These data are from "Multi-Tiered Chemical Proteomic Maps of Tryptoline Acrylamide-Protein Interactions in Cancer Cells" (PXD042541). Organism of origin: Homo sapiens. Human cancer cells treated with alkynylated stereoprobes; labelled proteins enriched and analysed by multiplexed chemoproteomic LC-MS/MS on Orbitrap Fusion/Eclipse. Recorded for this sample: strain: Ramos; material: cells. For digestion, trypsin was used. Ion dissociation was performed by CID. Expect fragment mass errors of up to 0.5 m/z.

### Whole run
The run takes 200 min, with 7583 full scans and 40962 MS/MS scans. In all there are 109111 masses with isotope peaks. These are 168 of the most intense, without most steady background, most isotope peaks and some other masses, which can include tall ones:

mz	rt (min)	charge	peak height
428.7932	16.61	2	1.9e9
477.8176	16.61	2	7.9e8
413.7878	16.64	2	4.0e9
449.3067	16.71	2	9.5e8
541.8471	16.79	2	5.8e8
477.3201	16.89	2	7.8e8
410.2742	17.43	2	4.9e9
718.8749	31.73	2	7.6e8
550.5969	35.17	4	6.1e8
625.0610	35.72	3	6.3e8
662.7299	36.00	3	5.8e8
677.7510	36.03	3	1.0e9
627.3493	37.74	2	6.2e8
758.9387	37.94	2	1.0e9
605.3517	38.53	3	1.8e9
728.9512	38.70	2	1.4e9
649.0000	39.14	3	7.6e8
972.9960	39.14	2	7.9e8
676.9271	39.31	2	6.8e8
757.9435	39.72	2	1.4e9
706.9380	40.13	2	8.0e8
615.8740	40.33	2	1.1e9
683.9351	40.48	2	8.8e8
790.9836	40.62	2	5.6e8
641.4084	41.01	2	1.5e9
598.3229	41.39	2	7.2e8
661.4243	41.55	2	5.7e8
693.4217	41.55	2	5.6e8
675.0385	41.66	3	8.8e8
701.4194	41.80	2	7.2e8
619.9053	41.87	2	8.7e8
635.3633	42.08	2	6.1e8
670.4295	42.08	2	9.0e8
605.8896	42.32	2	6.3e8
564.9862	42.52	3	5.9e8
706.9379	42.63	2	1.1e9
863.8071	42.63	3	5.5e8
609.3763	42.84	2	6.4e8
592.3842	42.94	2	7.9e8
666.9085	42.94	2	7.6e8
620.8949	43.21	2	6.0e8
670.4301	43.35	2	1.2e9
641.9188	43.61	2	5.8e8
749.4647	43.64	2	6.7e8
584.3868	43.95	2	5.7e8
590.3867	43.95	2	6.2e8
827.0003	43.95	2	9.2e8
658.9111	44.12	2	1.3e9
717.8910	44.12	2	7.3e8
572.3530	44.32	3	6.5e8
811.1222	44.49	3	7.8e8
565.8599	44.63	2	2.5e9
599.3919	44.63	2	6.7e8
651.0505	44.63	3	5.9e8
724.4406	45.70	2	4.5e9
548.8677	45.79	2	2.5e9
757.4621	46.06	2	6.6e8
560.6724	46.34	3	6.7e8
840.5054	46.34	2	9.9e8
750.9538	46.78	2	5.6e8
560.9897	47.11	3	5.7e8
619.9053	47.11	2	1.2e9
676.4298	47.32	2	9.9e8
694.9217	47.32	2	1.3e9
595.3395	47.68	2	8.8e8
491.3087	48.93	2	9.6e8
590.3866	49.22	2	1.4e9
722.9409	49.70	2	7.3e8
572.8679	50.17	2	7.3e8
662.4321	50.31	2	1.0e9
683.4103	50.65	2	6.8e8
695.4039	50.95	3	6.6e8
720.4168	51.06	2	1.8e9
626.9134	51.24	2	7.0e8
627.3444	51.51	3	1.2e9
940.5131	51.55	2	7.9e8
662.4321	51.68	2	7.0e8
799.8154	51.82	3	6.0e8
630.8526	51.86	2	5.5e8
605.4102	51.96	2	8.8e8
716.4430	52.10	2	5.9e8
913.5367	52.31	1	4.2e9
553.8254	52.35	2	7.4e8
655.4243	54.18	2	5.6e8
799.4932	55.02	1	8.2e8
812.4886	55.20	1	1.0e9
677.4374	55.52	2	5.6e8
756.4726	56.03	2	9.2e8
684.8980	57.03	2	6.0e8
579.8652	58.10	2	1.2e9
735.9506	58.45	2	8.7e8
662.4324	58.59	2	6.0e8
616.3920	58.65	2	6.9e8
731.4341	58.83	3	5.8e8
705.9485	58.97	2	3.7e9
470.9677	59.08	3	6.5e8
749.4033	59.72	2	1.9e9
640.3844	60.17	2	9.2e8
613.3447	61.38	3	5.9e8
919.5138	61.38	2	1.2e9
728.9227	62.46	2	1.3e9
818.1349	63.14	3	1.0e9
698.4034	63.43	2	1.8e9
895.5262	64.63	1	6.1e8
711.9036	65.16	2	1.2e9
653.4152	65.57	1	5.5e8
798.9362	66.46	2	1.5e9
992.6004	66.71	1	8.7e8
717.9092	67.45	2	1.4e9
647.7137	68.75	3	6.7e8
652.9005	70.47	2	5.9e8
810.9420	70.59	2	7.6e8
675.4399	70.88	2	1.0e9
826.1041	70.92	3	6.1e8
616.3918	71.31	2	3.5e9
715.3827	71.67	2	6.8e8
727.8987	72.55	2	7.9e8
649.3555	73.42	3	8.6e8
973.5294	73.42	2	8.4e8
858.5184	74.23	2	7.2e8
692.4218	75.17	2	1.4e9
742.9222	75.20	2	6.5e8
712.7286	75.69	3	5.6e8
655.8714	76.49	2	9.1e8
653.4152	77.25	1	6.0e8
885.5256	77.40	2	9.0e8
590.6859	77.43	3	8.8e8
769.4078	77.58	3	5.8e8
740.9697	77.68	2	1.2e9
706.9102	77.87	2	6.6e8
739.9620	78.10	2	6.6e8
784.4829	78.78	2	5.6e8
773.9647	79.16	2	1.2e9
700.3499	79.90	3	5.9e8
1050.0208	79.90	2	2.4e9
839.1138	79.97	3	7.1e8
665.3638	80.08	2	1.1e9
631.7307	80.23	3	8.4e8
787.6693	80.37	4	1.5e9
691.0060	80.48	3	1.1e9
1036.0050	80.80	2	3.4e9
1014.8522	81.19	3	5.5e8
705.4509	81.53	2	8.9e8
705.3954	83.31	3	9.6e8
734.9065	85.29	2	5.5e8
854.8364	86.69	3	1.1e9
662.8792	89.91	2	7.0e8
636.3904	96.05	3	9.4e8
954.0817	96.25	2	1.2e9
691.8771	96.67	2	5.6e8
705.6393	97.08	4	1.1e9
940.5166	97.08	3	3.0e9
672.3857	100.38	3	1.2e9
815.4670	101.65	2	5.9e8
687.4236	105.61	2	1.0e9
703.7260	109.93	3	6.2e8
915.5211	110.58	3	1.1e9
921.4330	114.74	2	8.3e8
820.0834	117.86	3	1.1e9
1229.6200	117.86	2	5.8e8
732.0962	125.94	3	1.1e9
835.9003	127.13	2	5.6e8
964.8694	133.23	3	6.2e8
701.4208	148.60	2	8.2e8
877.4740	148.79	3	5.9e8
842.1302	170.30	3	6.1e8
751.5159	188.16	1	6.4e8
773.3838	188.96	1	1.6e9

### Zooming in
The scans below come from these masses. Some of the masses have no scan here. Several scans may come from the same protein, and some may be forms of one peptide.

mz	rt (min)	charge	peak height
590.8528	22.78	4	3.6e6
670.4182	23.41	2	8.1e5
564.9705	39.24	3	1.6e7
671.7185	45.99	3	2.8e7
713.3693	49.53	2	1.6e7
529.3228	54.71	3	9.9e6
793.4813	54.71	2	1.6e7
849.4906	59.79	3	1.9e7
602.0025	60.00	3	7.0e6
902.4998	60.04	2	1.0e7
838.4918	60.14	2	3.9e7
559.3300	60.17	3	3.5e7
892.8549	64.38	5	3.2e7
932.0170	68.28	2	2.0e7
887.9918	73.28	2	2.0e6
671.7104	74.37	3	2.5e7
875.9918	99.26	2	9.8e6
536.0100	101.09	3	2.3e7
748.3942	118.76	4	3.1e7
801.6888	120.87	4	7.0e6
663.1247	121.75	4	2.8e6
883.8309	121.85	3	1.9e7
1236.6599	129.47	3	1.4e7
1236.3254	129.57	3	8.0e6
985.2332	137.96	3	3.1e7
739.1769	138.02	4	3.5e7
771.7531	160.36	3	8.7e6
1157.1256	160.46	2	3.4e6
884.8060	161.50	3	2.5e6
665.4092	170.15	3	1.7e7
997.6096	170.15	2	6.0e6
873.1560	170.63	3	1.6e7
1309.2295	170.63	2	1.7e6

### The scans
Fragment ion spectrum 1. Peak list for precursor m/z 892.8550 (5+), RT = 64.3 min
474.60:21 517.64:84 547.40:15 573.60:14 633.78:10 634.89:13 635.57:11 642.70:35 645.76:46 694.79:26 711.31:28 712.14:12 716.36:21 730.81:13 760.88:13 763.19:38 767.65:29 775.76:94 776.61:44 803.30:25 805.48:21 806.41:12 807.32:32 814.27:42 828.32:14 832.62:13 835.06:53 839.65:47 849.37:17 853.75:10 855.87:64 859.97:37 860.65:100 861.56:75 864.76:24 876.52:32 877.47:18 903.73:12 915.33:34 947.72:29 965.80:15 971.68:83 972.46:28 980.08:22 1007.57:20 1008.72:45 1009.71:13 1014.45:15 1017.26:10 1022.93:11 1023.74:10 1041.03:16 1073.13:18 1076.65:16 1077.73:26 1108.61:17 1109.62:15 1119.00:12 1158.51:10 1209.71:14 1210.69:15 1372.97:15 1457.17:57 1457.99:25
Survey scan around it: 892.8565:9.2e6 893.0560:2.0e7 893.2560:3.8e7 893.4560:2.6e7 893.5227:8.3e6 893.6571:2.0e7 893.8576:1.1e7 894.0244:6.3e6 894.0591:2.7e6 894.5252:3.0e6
Ions assigned: 547.40 = y(4); 805.48 = y(6); 876.52 = y(7); 1007.57 = y(8); 1108.61 = y(9); 1209.71 = y(10); 1158.51 = y(17)++; 853.75 = y(19)+++; 915.33 = y(21)+++; 1014.45 = y(24)+++; 642.70 = b(9)++; 775.76 = b(11)++; 716.36 = b(17)+++; 806.41 = y(6) 13C; 877.47 = y(7) 13C
Top hit: (tmtpro)-RPPNSVVTQHEPAGQNEK(tmtpro)PVGSFWTTMAEEDEQR
Confidence: probable, 90%

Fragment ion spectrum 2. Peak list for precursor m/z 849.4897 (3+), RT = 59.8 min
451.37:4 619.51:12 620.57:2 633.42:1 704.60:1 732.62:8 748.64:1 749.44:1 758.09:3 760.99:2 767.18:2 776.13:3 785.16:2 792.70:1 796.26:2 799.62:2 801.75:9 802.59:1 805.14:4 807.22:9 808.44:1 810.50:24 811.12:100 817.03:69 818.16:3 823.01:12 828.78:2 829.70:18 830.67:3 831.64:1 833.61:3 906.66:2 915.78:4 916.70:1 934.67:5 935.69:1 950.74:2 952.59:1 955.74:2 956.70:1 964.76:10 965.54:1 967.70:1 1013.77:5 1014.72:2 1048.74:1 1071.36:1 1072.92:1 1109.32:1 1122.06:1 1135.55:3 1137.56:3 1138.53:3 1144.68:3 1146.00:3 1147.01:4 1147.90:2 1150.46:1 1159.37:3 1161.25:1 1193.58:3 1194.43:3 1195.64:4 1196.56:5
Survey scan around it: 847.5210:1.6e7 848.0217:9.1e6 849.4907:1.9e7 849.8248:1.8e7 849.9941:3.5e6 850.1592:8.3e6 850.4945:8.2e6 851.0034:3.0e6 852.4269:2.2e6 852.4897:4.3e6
Ions assigned: 451.37 = y(1); 619.51 = y(3); 732.62 = y(4); 829.70 = y(5); 807.22 = y(9)++; 833.61 = b(5); 934.67 = b(6); 776.13 = b(9)++; 964.76 = b(12)++; 758.09 = y(9)-H3PO4++; 810.50 = b(10)-H3PO4++; 915.78 = b(12)-H3PO4++; 906.66 = a(6); 817.03 = prec-H3PO4+++; 620.57 = y(3) 13C; 830.67 = y(5) 13C; 935.69 = b(6) 13C
Top hit: (tmtpro)-TLNAETPK(tmtpro)SS(ph)PLPAK(tmtpro)
Confidence: favoured, 75%
Alternative assignments: (tmtpro)-TLNAETPK(tmtpro)S(ph)SPLPAK(tmtpro), outside chance, 25%

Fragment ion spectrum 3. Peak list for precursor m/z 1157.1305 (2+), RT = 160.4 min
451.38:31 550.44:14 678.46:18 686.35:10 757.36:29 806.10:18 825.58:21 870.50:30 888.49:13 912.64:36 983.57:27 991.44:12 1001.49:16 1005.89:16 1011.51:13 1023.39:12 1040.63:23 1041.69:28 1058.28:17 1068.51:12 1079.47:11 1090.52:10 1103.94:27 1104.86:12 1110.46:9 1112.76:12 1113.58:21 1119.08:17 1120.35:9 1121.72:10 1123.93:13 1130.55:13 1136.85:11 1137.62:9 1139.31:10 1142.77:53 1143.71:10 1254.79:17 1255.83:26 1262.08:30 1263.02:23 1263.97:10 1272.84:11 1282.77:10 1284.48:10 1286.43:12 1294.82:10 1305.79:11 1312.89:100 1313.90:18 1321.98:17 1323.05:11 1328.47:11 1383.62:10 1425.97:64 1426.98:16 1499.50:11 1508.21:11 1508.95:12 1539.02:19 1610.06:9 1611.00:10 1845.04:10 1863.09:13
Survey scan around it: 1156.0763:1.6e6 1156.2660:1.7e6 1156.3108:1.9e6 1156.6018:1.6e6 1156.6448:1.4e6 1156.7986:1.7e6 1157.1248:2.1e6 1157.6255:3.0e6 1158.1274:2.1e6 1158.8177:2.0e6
Ions assigned: 451.38 = y(1); 550.44 = y(2); 678.46 = y(3); 825.58 = y(4); 912.64 = y(5); 1041.69 = y(6); 1142.77 = y(7); 1255.83 = y(8); 1312.89 = y(9); 1425.97 = y(10); 1539.02 = y(11); 1610.06 = y(12); 888.49 = b(9); 1001.49 = b(10); 1272.84 = b(13); 1863.09 = b(18); 1294.82 = y(9)-H2O; 686.35 = b(7)-H2O; 757.36 = b(8)-H2O; 870.50 = b(9)-H2O; 983.57 = b(10)-H2O; 1040.63 = b(11)-H2O; 1254.79 = b(13)-H2O; 1845.04 = b(18)-H2O; 1143.71 = y(7) 13C; 1313.90 = y(9) 13C; 1426.98 = y(10) 13C; 1611.00 = y(12) 13C
Top hit: EGTIGDMAILGITESFQVK(tmtpro)
Confidence: secure, 99%

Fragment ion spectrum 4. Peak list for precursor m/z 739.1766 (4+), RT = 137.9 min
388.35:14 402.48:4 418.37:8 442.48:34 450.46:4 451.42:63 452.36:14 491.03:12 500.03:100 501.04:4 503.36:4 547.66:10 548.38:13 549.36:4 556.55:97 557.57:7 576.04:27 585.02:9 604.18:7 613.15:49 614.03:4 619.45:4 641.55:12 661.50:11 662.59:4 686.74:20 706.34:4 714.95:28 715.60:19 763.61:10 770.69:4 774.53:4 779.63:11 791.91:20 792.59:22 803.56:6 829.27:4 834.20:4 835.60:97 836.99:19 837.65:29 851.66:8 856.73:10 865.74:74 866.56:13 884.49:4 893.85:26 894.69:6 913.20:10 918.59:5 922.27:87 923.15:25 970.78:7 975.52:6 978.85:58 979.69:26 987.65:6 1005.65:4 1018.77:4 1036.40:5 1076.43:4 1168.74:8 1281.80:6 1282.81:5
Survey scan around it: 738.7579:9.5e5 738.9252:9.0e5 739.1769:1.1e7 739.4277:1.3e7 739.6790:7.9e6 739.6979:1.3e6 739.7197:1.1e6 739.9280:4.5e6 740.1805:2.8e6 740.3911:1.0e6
Ions assigned: 451.42 = y(1); 442.48 = y(2)++; 500.03 = y(3)++; 556.55 = y(4)++; 613.15 = y(5)++; 686.74 = y(6)++; 714.95 = y(7)++; 836.99 = y(9)++; 893.85 = y(10)++; 1018.77 = y(12)++; 1076.43 = y(13)++; 418.37 = b(1); 619.45 = b(4); 803.56 = b(6); 918.59 = b(7); 1005.65 = b(8); 585.02 = b(9)++; 1281.80 = b(10); 641.55 = b(10)++; 763.61 = b(12)++; 791.91 = b(13)++; 865.74 = b(14)++; 922.27 = b(15)++; 978.85 = b(16)++; 987.65 = b(8)-H2O; 576.04 = b(9)-H2O++; 913.20 = b(15)-H2O++; 452.36 = y(1) 13C; 1282.81 = b(10) 13C
Top hit: (tmtpro)-LGGSLADSYLDEGFLLDK(tmtpro)K(tmtpro)
Confidence: secure, 99%

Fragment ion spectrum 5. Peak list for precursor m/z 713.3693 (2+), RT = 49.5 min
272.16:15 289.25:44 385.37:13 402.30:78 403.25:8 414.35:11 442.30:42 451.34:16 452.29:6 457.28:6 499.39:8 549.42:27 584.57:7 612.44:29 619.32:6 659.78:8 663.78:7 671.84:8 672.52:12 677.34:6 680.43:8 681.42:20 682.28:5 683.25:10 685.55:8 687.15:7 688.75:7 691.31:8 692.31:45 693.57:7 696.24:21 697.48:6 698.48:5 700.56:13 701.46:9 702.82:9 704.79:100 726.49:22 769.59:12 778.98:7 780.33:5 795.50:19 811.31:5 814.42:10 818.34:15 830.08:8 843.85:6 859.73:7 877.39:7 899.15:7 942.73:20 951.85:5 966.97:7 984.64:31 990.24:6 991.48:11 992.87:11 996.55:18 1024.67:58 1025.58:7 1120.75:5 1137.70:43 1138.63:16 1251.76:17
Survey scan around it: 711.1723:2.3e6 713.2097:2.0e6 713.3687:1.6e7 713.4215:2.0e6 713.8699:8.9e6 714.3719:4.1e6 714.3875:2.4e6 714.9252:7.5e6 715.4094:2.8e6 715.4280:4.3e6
Ions assigned: 289.25 = y(2); 402.30 = y(3); 549.42 = y(4); 814.42 = y(6); 984.64 = y(8); 442.30 = b(1); 499.39 = b(2); 612.44 = b(3); 726.49 = b(4); 877.39 = b(5); 1024.67 = b(6); 1137.70 = b(7); 1251.76 = b(8); 272.16 = y(2)-NH3; 385.37 = y(3)-NH3; 1120.75 = b(7)-NH3; 414.35 = a(1); 584.57 = a(3); 996.55 = a(6); 704.79 = prec-H2O++; 403.25 = y(3) 13C; 1025.58 = b(6) 13C; 1138.63 = b(7) 13C
Top hit: (tmtpro)-HGINC(triox)FINR
Confidence: probable, 90%

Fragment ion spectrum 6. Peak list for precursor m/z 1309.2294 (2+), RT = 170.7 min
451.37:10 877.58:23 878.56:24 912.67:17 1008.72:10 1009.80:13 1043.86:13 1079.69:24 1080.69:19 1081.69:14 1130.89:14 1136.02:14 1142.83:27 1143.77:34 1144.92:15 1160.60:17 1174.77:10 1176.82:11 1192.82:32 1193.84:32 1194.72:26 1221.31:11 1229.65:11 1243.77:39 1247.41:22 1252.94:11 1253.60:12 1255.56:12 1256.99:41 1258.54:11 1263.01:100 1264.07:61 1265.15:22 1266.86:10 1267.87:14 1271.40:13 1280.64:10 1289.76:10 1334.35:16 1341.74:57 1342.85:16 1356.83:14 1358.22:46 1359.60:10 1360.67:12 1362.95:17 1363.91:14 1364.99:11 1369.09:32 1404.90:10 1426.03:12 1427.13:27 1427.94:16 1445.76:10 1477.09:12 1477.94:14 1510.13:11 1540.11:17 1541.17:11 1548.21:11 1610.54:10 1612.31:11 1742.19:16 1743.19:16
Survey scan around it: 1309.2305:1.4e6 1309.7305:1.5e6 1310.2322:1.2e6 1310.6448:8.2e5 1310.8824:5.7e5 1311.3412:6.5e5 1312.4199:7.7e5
Relative to scan 3, the neutral mass is about 304.20 Da heavier. The peaks in common include that scan's y(1), y(5), y(7) and y(10). Moved by the same mass: scan 3's b(9) to 1192.82.
Ions assigned: 451.37 = y(1); 912.67 = y(5); 1142.83 = y(7); 1426.03 = y(10); 877.58 = b(6); 1008.72 = b(7); 1079.69 = b(8); 1192.82 = b(9); 1362.95 = b(11); 1174.77 = b(9)-H2O; 1080.69 = b(8) 13C; 1363.91 = b(11) 13C
Top hit: (tmtpro)-EGTIGDMAILGITESFQVK(tmtpro)
Confidence: probable, 90%

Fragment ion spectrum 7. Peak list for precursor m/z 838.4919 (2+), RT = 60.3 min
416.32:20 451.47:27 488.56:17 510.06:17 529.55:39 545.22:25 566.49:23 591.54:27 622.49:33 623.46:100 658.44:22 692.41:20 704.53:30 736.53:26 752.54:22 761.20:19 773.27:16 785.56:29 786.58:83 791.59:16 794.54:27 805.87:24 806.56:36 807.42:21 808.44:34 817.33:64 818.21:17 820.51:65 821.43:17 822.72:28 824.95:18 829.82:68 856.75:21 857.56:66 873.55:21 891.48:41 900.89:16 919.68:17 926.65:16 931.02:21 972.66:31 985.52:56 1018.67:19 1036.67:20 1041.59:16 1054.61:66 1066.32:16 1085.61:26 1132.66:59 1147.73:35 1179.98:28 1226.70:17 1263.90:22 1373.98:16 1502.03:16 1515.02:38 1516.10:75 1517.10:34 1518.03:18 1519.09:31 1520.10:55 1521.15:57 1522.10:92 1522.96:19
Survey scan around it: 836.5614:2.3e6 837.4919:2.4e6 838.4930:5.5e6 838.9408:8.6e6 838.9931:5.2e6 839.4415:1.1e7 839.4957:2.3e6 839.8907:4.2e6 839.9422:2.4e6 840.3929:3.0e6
Ions assigned: 416.32 = y(3); 529.55 = y(4); 658.44 = y(5); 972.66 = y(8); 1085.61 = y(9); 591.54 = b(3); 704.53 = b(4); 791.59 = b(5); 919.68 = b(6); 1018.67 = b(7); 1147.73 = b(8); 1373.98 = b(10); 1502.03 = b(11); 829.82 = prec-H2O++
Top hit: (tmtpro)-GTQLSQVEILQR
Confidence: probable, 90%

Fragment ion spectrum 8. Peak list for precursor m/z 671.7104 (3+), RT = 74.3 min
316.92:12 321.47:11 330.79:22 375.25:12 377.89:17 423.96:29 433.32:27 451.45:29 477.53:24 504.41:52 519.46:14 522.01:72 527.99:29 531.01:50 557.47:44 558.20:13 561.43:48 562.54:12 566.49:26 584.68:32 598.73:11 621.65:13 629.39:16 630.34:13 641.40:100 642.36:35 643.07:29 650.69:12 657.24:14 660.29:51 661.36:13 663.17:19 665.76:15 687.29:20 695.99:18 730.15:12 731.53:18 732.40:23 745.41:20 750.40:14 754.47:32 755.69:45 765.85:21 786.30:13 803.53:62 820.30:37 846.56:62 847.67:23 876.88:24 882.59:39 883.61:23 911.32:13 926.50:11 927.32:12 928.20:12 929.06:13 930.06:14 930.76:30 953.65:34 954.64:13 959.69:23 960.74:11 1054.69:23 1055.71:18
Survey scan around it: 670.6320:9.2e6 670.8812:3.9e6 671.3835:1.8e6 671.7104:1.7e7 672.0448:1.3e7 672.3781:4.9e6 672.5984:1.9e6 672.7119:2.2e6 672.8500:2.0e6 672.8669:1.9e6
Ions assigned: 375.25 = y(3); 504.41 = y(4); 641.40 = y(5); 321.47 = y(5)++; 754.47 = y(6); 377.89 = y(6)++; 882.59 = y(7); 953.65 = y(8); 477.53 = y(8)++; 1054.69 = y(9); 584.68 = y(10)++; 433.32 = b(1); 561.43 = b(2); 731.53 = b(4); 846.56 = b(5); 959.69 = b(6); 531.01 = b(7)++; 566.49 = b(8)++; 755.69 = b(11)++; 820.30 = b(12)++; 876.88 = b(13)++; 557.47 = b(8)-H2O++; 527.99 = y(9)++ or y(14)+++; 562.54 = b(2) 13C; 642.36 = y(5) 13C; 847.67 = b(5) 13C; 883.61 = y(7) 13C; 954.64 = y(8) 13C; 960.74 = b(6) 13C; 1055.71 = y(9) 13C
Top hit: (tmtpro)-QQVADLTAQLHELSR
Confidence: secure, 99%

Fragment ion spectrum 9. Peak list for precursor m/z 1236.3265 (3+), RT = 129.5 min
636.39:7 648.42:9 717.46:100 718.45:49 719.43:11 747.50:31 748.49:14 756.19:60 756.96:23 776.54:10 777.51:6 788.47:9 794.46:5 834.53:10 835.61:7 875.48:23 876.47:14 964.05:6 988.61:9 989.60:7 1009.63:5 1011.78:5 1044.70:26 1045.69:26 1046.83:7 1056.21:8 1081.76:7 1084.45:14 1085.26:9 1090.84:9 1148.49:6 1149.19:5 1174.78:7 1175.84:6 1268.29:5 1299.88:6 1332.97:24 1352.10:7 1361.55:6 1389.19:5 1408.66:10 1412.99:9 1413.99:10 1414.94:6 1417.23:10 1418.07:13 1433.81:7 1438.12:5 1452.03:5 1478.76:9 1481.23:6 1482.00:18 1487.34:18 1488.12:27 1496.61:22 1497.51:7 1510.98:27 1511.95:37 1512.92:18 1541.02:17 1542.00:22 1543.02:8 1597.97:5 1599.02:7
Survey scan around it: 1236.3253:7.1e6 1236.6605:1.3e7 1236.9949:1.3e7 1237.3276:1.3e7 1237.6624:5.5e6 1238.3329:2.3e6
Ions assigned: 717.46 = y(7); 788.47 = y(8); 875.48 = y(9); 988.61 = y(10); 1174.78 = y(12); 1510.98 = y(16); 756.19 = y(16)++; 1084.45 = y(24)++; 648.42 = b(3); 747.50 = b(4); 834.53 = b(5); 1044.70 = b(7); 1299.88 = b(10); 1412.99 = b(11); 1541.02 = b(12); 1597.97 = b(13); 1417.23 = b(27)++; 718.45 = y(7) 13C; 748.49 = b(4) 13C; 876.47 = y(9) 13C; 989.60 = y(10) 13C; 1175.84 = y(12) 13C
Top hit: (tmtpro)-DEVVSPLPSALQGPSGSLSAPPAASVISAPPSSSSR
Confidence: probable, 90%

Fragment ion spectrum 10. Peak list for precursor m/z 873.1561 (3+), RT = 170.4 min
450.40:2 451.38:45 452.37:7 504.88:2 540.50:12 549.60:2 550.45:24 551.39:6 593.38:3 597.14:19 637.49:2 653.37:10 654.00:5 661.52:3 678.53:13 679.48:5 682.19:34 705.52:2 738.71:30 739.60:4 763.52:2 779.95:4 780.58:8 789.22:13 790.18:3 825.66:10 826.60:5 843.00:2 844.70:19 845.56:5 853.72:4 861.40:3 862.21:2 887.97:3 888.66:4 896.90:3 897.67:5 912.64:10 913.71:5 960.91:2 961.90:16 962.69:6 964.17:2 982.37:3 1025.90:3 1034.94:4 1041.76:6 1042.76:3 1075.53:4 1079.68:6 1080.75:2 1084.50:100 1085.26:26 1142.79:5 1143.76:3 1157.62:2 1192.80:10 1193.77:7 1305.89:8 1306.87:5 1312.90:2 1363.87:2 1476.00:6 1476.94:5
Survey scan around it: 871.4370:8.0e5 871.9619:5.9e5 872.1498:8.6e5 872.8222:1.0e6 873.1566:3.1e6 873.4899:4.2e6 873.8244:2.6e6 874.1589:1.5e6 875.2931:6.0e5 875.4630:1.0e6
Same neutral mass as scan 6, in a different charge state and at about the same time. The peaks in common include that scan's b(8), b(9), y(1), y(5) and y(7).
Ions assigned: 451.38 = y(1); 550.45 = y(2); 678.53 = y(3); 825.66 = y(4); 912.64 = y(5); 1041.76 = y(6); 1142.79 = y(7); 1312.90 = y(9); 705.52 = b(4); 1079.68 = b(8); 540.50 = b(8)++; 1192.80 = b(9); 597.14 = b(9)++; 1305.89 = b(10); 653.37 = b(10)++; 682.19 = b(11)++; 1476.00 = b(12); 738.71 = b(12)++; 789.22 = b(13)++; 853.72 = b(14)++; 1084.50 = b(18)++; 661.52 = y(3)-NH3; 844.70 = b(14)-H2O++; 961.90 = b(16)-H2O++; 452.37 = y(1) 13C; 551.39 = y(2) 13C; 679.48 = y(3) 13C; 826.60 = y(4) 13C; 913.71 = y(5) 13C; 1042.76 = y(6) 13C; 1080.75 = b(8) 13C; 1143.76 = y(7) 13C; 1193.77 = b(9) 13C; 1306.87 = b(10) 13C; 1476.94 = b(12) 13C
Top hit: (tmtpro)-EGTIGDMAILGITESFQVK(tmtpro)
Confidence: secure, 99%

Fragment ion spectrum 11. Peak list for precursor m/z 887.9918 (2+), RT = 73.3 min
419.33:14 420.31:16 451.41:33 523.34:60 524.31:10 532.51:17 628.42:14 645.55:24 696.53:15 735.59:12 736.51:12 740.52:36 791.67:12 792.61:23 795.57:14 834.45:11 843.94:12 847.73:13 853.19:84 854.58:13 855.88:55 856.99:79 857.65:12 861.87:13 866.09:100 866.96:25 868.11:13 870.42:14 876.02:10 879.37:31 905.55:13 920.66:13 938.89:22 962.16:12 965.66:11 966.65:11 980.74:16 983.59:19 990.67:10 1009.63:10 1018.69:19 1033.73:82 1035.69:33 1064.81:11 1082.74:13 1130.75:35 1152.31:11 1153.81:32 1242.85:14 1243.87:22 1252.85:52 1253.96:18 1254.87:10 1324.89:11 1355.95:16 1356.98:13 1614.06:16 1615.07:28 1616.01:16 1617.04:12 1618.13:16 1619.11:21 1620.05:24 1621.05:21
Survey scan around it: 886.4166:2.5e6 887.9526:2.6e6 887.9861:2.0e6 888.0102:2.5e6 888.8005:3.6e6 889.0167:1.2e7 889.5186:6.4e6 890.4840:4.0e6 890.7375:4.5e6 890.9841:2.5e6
Ions assigned: 451.41 = y(1); 740.52 = y(3); 983.59 = y(5); 1130.75 = y(6); 1243.87 = y(7); 419.33 = b(1); 532.51 = b(2); 645.55 = b(3); 792.61 = b(4); 920.66 = b(5); 1035.69 = b(6); 1324.89 = b(8); 628.42 = b(3)-NH3; 1018.69 = b(6)-NH3; 879.37 = prec-H2O++
Top hit: (tmtpro)-NLLFQDC(cam)EK(tmtpro)
Confidence: secure, 99%

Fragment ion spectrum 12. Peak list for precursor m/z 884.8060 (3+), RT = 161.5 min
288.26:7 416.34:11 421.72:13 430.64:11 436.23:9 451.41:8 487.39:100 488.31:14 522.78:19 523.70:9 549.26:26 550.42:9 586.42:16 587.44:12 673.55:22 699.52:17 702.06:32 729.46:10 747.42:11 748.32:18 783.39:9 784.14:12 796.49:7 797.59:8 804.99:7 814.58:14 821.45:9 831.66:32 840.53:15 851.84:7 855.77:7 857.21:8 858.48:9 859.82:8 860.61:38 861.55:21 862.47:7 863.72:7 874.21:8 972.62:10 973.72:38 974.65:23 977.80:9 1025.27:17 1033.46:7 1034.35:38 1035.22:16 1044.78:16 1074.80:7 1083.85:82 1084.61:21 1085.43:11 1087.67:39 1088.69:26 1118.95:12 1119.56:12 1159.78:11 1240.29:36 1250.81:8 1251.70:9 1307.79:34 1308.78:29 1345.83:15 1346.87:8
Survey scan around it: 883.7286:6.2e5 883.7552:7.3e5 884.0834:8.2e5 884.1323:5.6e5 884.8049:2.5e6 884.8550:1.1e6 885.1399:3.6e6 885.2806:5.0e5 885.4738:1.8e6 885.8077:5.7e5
Ions assigned: 288.26 = y(2); 416.34 = y(3); 487.39 = y(4); 586.42 = y(5); 699.52 = y(6); 814.58 = y(7); 972.62 = y(9); 1087.67 = y(10); 1250.81 = y(11); 1307.79 = y(12); 804.99 = y(15)++; 840.53 = y(16)++; 436.23 = b(1); 860.61 = b(5); 973.72 = b(6); 1044.78 = b(7); 1159.78 = b(8); 1345.83 = b(10); 702.06 = b(11)++; 783.39 = b(12)++; 977.80 = b(16)++; 1034.35 = b(17)++; 1083.85 = b(18)++; 1119.56 = b(19)++; 797.59 = y(7)-NH3; 729.46 = b(4)-H2O; 1025.27 = b(17)-H2O++; 1074.80 = b(18)-H2O++; 747.42 = y(14)++ or b(4); 488.31 = y(4) 13C; 861.55 = b(5) 13C; 974.65 = b(6) 13C; 1088.69 = y(10) 13C; 1308.78 = y(12) 13C; 1346.87 = b(10) 13C
Top hit: (tmtpro)-MLPTIIADN(deam)AGYDSADLVAQLR
Confidence: probable, 95%

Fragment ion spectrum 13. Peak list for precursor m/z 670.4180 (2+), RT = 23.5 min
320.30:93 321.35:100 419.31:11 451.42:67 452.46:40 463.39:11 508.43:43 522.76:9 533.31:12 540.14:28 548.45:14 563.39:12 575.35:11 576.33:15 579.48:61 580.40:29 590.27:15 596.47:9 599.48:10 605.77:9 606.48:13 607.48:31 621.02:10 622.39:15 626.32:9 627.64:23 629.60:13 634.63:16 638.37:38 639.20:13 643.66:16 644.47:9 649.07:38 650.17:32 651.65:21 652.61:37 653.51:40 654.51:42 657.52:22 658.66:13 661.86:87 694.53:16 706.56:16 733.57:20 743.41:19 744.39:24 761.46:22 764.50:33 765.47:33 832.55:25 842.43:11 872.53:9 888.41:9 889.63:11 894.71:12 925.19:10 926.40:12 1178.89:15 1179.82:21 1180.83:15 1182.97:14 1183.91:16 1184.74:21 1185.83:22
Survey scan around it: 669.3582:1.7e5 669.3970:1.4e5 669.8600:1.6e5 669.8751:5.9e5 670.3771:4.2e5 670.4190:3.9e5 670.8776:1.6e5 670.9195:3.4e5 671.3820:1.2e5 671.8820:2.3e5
Ions assigned: 451.42 = y(1); 508.43 = y(2); 607.48 = y(3); 706.56 = y(4); 419.31 = b(1); 533.31 = b(2); 634.63 = b(3); 733.57 = b(4); 832.55 = b(5); 889.63 = b(6); 872.53 = b(6)-NH3; 606.48 = a(3); 661.86 = prec-H2O++
Top hit: (tmtpro)-NNTVVGK(tmtpro)
Confidence: secure, 99%

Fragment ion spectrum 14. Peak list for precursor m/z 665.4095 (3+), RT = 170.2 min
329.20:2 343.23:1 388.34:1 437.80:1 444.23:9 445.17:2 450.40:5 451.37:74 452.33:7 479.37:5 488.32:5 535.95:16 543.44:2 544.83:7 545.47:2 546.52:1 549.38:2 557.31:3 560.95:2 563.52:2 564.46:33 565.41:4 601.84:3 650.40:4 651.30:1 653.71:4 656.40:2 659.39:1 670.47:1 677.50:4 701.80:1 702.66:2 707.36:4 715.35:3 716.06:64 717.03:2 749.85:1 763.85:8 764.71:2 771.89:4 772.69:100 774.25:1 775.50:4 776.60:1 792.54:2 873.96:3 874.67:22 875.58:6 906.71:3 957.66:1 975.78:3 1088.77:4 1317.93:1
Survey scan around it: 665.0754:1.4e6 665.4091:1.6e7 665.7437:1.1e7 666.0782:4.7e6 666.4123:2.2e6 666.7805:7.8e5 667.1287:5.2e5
Ions assigned: 451.37 = y(1); 564.46 = y(2); 677.50 = y(3); 906.71 = y(5); 549.38 = b(2); 874.67 = b(5); 488.32 = b(6)++; 1088.77 = b(7); 544.83 = b(7)++; 716.06 = b(10)++; 772.69 = b(11)++; 479.37 = b(6)-H2O++; 535.95 = b(7)-H2O++; 650.40 = b(9)-H2O++; 763.85 = b(11)-H2O++ or b(11)-NH3++; 452.33 = y(1) 13C; 565.41 = y(2) 13C; 875.58 = b(5) 13C
Top hit: (tmtpro)-EDILVTLNDLIK(tmtpro)
Confidence: secure, 99%

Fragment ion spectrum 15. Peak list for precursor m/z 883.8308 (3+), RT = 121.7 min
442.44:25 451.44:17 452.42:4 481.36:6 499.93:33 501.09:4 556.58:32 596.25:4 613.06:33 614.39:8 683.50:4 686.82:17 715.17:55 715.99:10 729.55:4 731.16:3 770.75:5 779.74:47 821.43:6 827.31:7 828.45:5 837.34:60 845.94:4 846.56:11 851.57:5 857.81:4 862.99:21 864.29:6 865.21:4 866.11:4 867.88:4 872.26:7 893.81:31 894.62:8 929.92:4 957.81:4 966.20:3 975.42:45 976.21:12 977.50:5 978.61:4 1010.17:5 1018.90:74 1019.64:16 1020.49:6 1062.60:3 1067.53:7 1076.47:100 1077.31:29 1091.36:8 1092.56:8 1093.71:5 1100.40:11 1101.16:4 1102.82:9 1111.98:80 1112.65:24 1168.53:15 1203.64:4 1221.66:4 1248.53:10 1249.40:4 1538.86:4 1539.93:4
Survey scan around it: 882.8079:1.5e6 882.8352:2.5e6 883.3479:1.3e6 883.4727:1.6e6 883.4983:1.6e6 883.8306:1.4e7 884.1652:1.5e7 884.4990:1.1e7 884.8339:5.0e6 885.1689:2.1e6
Against scan 4, this peptide measures about 304.21 Da lighter. Shared peaks include that scan's y(4)++, y(5)++, y(6)++, y(7)++, y(9)++, y(10)++, y(12)++ and y(13)++. Shifted by that mass: scan 4's b(7) to 614.39, b(10) to 977.50.
Ions assigned: 451.44 = y(1); 442.44 = y(2)++; 499.93 = y(3)++; 556.58 = y(4)++; 613.06 = y(5)++; 686.82 = y(6)++; 715.17 = y(7)++; 837.34 = y(9)++; 893.81 = y(10)++; 975.42 = y(11)++; 1018.90 = y(12)++; 1076.47 = y(13)++; 1168.53 = y(15)++; 614.39 = b(7); 864.29 = b(9); 977.50 = b(10); 1092.56 = b(11); 1221.66 = b(12); 1538.86 = b(15); 1100.40 = b(18)++; 1539.93 = y(8)-H2O; 1102.82 = y(14)-H2O++; 481.36 = b(6)-H2O; 846.56 = y(18)+++ or b(9)-H2O; 1111.98 = y(14)++ or y(4); 452.42 = y(1) 13C; 865.21 = b(9) 13C
Top hit: LGGSLADSYLDEGFLLDK(tmtpro)K(tmtpro)
Confidence: secure, 99%

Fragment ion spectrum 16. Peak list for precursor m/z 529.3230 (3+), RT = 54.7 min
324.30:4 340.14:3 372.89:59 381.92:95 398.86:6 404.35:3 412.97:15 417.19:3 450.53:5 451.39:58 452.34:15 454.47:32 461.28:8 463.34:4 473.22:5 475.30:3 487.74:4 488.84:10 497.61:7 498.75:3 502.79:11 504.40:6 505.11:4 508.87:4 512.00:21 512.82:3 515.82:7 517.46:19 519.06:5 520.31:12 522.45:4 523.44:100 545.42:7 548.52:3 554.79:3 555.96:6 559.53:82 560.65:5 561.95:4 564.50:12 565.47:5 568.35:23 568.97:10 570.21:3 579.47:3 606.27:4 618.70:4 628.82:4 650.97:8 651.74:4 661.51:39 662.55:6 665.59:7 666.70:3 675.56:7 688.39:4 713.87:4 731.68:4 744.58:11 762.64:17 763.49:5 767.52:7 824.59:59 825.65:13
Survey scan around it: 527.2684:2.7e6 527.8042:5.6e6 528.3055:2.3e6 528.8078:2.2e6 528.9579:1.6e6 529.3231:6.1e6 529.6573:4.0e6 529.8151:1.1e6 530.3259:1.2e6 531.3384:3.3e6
Ions assigned: 451.39 = y(1); 564.50 = y(2); 665.59 = y(3); 762.64 = y(4); 381.92 = y(4)++; 404.35 = b(1); 661.51 = b(3); 824.59 = b(4); 412.97 = b(4)++; 512.00 = b(6)++; 568.35 = b(7)++; 744.58 = y(4)-H2O; 502.79 = b(6)-H2O++; 559.53 = b(7)-H2O++; 523.44 = prec-H2O+++; 452.34 = y(1) 13C; 565.47 = y(2) 13C; 662.55 = b(3) 13C; 666.70 = y(3) 13C; 763.49 = y(4) 13C; 825.65 = b(4) 13C
Top hit: (tmtpro)-VQEYPTLK(tmtpro)
Confidence: secure, 99%

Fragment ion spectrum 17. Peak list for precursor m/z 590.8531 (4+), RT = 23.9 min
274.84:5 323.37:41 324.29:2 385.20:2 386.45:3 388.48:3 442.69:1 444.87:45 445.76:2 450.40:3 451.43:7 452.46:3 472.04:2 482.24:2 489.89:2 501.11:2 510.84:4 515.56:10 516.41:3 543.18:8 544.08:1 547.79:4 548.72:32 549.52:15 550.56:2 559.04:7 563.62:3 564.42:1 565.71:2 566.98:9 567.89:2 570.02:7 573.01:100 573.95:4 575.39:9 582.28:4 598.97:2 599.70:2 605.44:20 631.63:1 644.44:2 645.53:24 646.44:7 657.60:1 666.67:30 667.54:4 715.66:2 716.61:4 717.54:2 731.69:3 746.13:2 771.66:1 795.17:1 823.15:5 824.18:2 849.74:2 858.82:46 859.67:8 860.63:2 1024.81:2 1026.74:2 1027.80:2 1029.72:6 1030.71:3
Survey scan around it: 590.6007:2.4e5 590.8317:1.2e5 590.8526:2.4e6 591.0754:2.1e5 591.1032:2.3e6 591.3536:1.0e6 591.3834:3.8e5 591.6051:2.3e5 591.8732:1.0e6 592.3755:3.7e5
Ions assigned: 451.43 = y(1); 274.84 = y(2)++; 645.53 = y(3); 323.37 = y(3)++; 716.61 = y(4); 1029.72 = y(7); 515.56 = y(7)++; 731.69 = y(8)++; 386.45 = b(4)++; 450.40 = b(5)++; 666.67 = b(6)++; 444.87 = b(6)+++; 823.15 = b(9)++; 858.82 = b(10)++; 573.01 = b(10)+++; 566.98 = b(10)-H2O+++; 548.72 = y(2) or b(9)+++; 605.44 = b(11)+++ or y(11)-H2O+++; 452.46 = y(1) 13C; 646.44 = y(3) 13C; 717.54 = y(4) 13C; 1030.71 = y(7) 13C
Top hit: (tmtpro)-HSLEQK(tmtpro)PTDAPPK(tmtpro)
Confidence: secure, 99%

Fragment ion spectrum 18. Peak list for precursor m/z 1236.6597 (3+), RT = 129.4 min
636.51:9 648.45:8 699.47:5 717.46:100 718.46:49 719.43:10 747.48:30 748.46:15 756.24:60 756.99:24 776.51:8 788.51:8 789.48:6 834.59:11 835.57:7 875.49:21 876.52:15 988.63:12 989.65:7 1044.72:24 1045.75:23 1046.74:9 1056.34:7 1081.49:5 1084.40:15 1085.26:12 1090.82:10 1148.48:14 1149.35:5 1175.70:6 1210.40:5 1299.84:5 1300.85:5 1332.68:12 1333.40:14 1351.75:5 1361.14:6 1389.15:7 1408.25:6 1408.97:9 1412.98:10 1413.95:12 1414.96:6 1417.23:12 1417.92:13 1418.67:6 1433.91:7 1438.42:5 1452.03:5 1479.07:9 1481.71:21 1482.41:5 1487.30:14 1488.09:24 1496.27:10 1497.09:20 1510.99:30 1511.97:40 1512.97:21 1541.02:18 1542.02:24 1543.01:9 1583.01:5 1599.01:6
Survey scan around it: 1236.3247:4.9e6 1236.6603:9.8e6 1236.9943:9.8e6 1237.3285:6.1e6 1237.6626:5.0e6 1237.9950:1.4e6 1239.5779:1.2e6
Ions assigned: 717.46 = y(7); 788.51 = y(8); 875.49 = y(9); 988.63 = y(10); 1413.95 = y(15); 1510.99 = y(16); 756.24 = y(16)++; 1084.40 = y(24)++; 1332.68 = y(29)++; 1481.71 = y(32)++; 648.45 = b(3); 747.48 = b(4); 834.59 = b(5); 1044.72 = b(7); 1299.84 = b(10); 1412.98 = b(11); 1542.02 = b(12); 1599.01 = b(13); 1417.23 = b(27)++; 1496.27 = b(29)++; 699.47 = y(7)-H2O; 1090.82 = b(20)-H2O++; 1351.75 = b(26)-H2O++; 1452.03 = b(28)-H2O++; 1148.48 = b(21)++ or y(25)++; 718.46 = y(7) 13C; 748.46 = b(4) 13C; 835.57 = b(5) 13C; 876.52 = y(9) 13C; 989.65 = y(10) 13C; 1300.85 = b(10) 13C; 1414.96 = y(15) 13C; 1543.01 = b(12) 13C
Top hit: (tmtpro)-DEVVSPLPSALQ(deam)GPSGSLSAPPAASVISAPPSSSSR
Confidence: outside chance, 15%
Alternative assignments: (tmtpro)-DEVVSPLPSALQGPSGSLSAPPAASVISAPPSSSSR via the M+1 peak, outside chance, 10%

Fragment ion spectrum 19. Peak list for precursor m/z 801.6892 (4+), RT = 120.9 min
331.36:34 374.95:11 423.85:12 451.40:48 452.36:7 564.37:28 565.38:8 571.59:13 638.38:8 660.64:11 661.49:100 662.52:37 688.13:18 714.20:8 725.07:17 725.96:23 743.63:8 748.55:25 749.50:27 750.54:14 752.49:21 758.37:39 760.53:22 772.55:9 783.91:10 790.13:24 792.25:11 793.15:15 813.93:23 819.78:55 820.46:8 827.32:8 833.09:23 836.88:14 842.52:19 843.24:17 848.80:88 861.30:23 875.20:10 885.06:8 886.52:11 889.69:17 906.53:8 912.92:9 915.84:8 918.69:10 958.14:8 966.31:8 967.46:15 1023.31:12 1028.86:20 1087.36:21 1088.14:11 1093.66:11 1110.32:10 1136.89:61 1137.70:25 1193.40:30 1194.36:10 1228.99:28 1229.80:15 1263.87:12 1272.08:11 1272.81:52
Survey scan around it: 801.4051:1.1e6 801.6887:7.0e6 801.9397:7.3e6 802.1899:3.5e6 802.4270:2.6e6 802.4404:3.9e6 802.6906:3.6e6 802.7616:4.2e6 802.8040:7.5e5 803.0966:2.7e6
Ions assigned: 451.40 = y(1); 564.37 = y(2); 661.49 = y(3); 331.36 = y(3)++; 748.55 = y(4); 374.95 = y(4)++; 915.84 = y(14)++; 966.31 = y(15)++; 1023.31 = y(16)++; 749.50 = b(4); 1087.36 = b(17)++; 1136.89 = b(18)++; 1193.40 = b(19)++; 638.38 = y(15)-H2O+++; 452.36 = y(1) 13C; 565.38 = y(2) 13C; 662.52 = y(3) 13C; 750.54 = b(4) 13C
Top hit: (tmtpro)-DITDPLSLNTC(cam)TDEGHVVLASPLK(tmtpro)
Confidence: secure, 99%

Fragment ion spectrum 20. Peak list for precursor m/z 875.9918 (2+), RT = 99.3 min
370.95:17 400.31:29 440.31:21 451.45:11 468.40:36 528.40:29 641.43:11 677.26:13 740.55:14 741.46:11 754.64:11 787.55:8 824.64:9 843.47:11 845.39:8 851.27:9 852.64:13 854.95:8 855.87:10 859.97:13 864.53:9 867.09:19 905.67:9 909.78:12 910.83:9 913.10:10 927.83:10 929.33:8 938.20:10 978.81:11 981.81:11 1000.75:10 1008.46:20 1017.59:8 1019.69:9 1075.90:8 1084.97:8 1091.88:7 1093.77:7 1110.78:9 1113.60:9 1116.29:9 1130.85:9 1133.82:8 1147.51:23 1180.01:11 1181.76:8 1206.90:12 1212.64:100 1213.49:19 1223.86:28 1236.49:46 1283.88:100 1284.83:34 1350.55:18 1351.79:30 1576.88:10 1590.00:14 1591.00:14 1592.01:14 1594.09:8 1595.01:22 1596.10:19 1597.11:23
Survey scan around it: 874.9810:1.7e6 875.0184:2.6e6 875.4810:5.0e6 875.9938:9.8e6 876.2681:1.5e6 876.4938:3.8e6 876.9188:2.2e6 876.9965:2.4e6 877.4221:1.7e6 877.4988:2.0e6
Ions assigned: 1000.75 = y(8); 1283.88 = y(11); 468.40 = b(1); 864.53 = b(5); 1091.88 = b(7); 1576.88 = b(11); 400.31 = y(3)-NH3; 440.31 = a(1); 867.09 = prec-H2O++; 1284.83 = y(11) 13C
Top hit: (tmtpro)-YPSVLNLNEELR
Confidence: secure, 99%

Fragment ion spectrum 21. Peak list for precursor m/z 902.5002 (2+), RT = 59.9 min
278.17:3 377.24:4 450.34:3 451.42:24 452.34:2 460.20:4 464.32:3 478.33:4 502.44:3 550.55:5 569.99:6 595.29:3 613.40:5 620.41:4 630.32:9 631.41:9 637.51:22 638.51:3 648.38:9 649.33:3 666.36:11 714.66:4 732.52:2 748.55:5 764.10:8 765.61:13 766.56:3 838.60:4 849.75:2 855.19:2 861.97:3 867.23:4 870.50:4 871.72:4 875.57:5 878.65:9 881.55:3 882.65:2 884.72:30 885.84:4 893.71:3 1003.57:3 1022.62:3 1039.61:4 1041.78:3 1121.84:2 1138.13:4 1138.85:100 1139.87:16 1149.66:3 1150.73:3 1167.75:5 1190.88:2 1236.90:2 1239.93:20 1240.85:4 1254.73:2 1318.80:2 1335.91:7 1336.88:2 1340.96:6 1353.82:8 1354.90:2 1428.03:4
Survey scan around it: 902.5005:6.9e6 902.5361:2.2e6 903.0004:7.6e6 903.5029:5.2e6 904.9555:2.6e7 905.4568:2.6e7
Ions assigned: 451.42 = y(1); 550.55 = y(2); 637.51 = y(3); 765.61 = y(4); 878.65 = y(5); 1041.78 = y(6); 1138.85 = y(7); 569.99 = y(7)++; 1239.93 = y(8); 1340.96 = y(9); 1428.03 = y(10); 714.66 = y(10)++; 764.10 = y(11)++; 278.17 = b(2); 377.24 = b(3); 464.32 = b(4); 666.36 = b(6); 1039.61 = b(9); 1167.75 = b(10); 1254.73 = b(11); 1353.82 = b(12); 748.55 = y(4)-NH3; 1121.84 = y(7)-NH3; 648.38 = b(6)-H2O; 1022.62 = b(9)-NH3; 1149.66 = b(10)-H2O; 1335.91 = b(12)-H2O; 893.71 = prec-H2O++; 452.34 = y(1) 13C; 766.56 = y(4) 13C; 1139.87 = y(7) 13C; 1240.85 = y(8) 13C; 1354.90 = b(12) 13C
Top hit: YNVSTTPYLQSVK(tmtpro)
Confidence: secure, 99%

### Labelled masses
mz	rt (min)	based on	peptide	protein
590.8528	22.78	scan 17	(tmtpro)-HSLEQK(tmtpro)PTDAPPK(tmtpro)	CD74
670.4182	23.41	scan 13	(tmtpro)-NNTVVGK(tmtpro)	CKAP2
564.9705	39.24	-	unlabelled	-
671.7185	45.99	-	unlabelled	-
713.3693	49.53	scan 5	(tmtpro)-HGINC(triox)FINR	CCT2
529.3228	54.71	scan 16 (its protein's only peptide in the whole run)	(tmtpro)-VQEYPTLK(tmtpro)	MAEA (rests on one peptide)
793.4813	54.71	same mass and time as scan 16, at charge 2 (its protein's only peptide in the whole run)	(tmtpro)-VQEYPTLK(tmtpro)	MAEA (rests on one peptide)
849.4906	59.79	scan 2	(tmtpro)-TLNAETPK(tmtpro)SS(ph)PLPAK(tmtpro) (site uncertain)	MEPCE
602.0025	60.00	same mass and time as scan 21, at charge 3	YNVSTTPYLQSVK(tmtpro)	CKAP2
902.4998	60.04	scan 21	YNVSTTPYLQSVK(tmtpro)	CKAP2
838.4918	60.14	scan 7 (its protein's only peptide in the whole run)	(tmtpro)-GTQLSQVEILQR	ID3 (rests on one peptide)
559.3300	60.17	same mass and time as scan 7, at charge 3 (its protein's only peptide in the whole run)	(tmtpro)-GTQLSQVEILQR	ID3 (rests on one peptide)
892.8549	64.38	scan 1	(tmtpro)-RPPNSVVTQHEPAGQNEK(tmtpro)PVGSFWTTMAEEDEQR	CKAP2
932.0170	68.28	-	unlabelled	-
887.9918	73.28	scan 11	(tmtpro)-NLLFQDC(cam)EK(tmtpro)	CKAP2
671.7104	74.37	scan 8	(tmtpro)-QQVADLTAQLHELSR	DAAM1
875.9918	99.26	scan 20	(tmtpro)-YPSVLNLNEELR	DAAM1
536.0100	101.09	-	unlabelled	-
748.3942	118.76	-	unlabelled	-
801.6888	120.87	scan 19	(tmtpro)-DITDPLSLNTC(cam)TDEGHVVLASPLK(tmtpro)	MEPCE
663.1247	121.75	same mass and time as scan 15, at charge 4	LGGSLADSYLDEGFLLDK(tmtpro)K(tmtpro)	CCT2
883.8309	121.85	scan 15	LGGSLADSYLDEGFLLDK(tmtpro)K(tmtpro)	CCT2
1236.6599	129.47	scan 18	(tmtpro)-DEVVSPLPSALQ(deam)GPSGSLSAPPAASVISAPPSSSSR (only a guess)	MEPCE, if the peptide is right
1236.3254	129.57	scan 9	(tmtpro)-DEVVSPLPSALQGPSGSLSAPPAASVISAPPSSSSR	MEPCE
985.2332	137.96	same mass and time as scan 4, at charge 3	(tmtpro)-LGGSLADSYLDEGFLLDK(tmtpro)K(tmtpro)	CCT2
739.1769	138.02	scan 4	(tmtpro)-LGGSLADSYLDEGFLLDK(tmtpro)K(tmtpro)	CCT2
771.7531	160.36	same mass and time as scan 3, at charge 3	EGTIGDMAILGITESFQVK(tmtpro)	CCT2
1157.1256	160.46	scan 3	EGTIGDMAILGITESFQVK(tmtpro)	CCT2
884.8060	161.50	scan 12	(tmtpro)-MLPTIIADN(deam)AGYDSADLVAQLR	CCT2
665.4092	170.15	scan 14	(tmtpro)-EDILVTLNDLIK(tmtpro)	CKAP2
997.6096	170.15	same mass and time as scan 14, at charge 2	(tmtpro)-EDILVTLNDLIK(tmtpro)	CKAP2
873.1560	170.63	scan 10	(tmtpro)-EGTIGDMAILGITESFQVK(tmtpro)	CCT2
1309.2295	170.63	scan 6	(tmtpro)-EGTIGDMAILGITESFQVK(tmtpro)	CCT2

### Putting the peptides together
- Scans 1, 11, 13, 14 and 21: 5 peptides of Cytoskeleton-associated protein 2 (CKAP2, Q8WWK9). These scans cover residues 92-98, 384-417, 441-452, 556-564 and 592-604 of its 683 residues.
- Scans 2, 9 and 19: 3 peptides of 7SK snRNA methylphosphate capping enzyme (MEPCE, Q7L2J0). These scans cover residues 208-222, 234-257 and 326-361 of its 689 residues. Scan 18 may belong here too.
- Scans 3, 4, 5, 6, 10, 12 and 15: 4 peptides of T-complex protein 1 subunit beta (CCT2, P78371). These scans cover residues 205-223, 285-293, 445-466 and 482-500 of its 535 residues.
- Scans 8 and 20: 2 peptides of Disheveled-associated activator of morphogenesis 1 (DAAM1, Q9Y4D1). These scans cover residues 506-520 and 868-879 of its 1078 residues.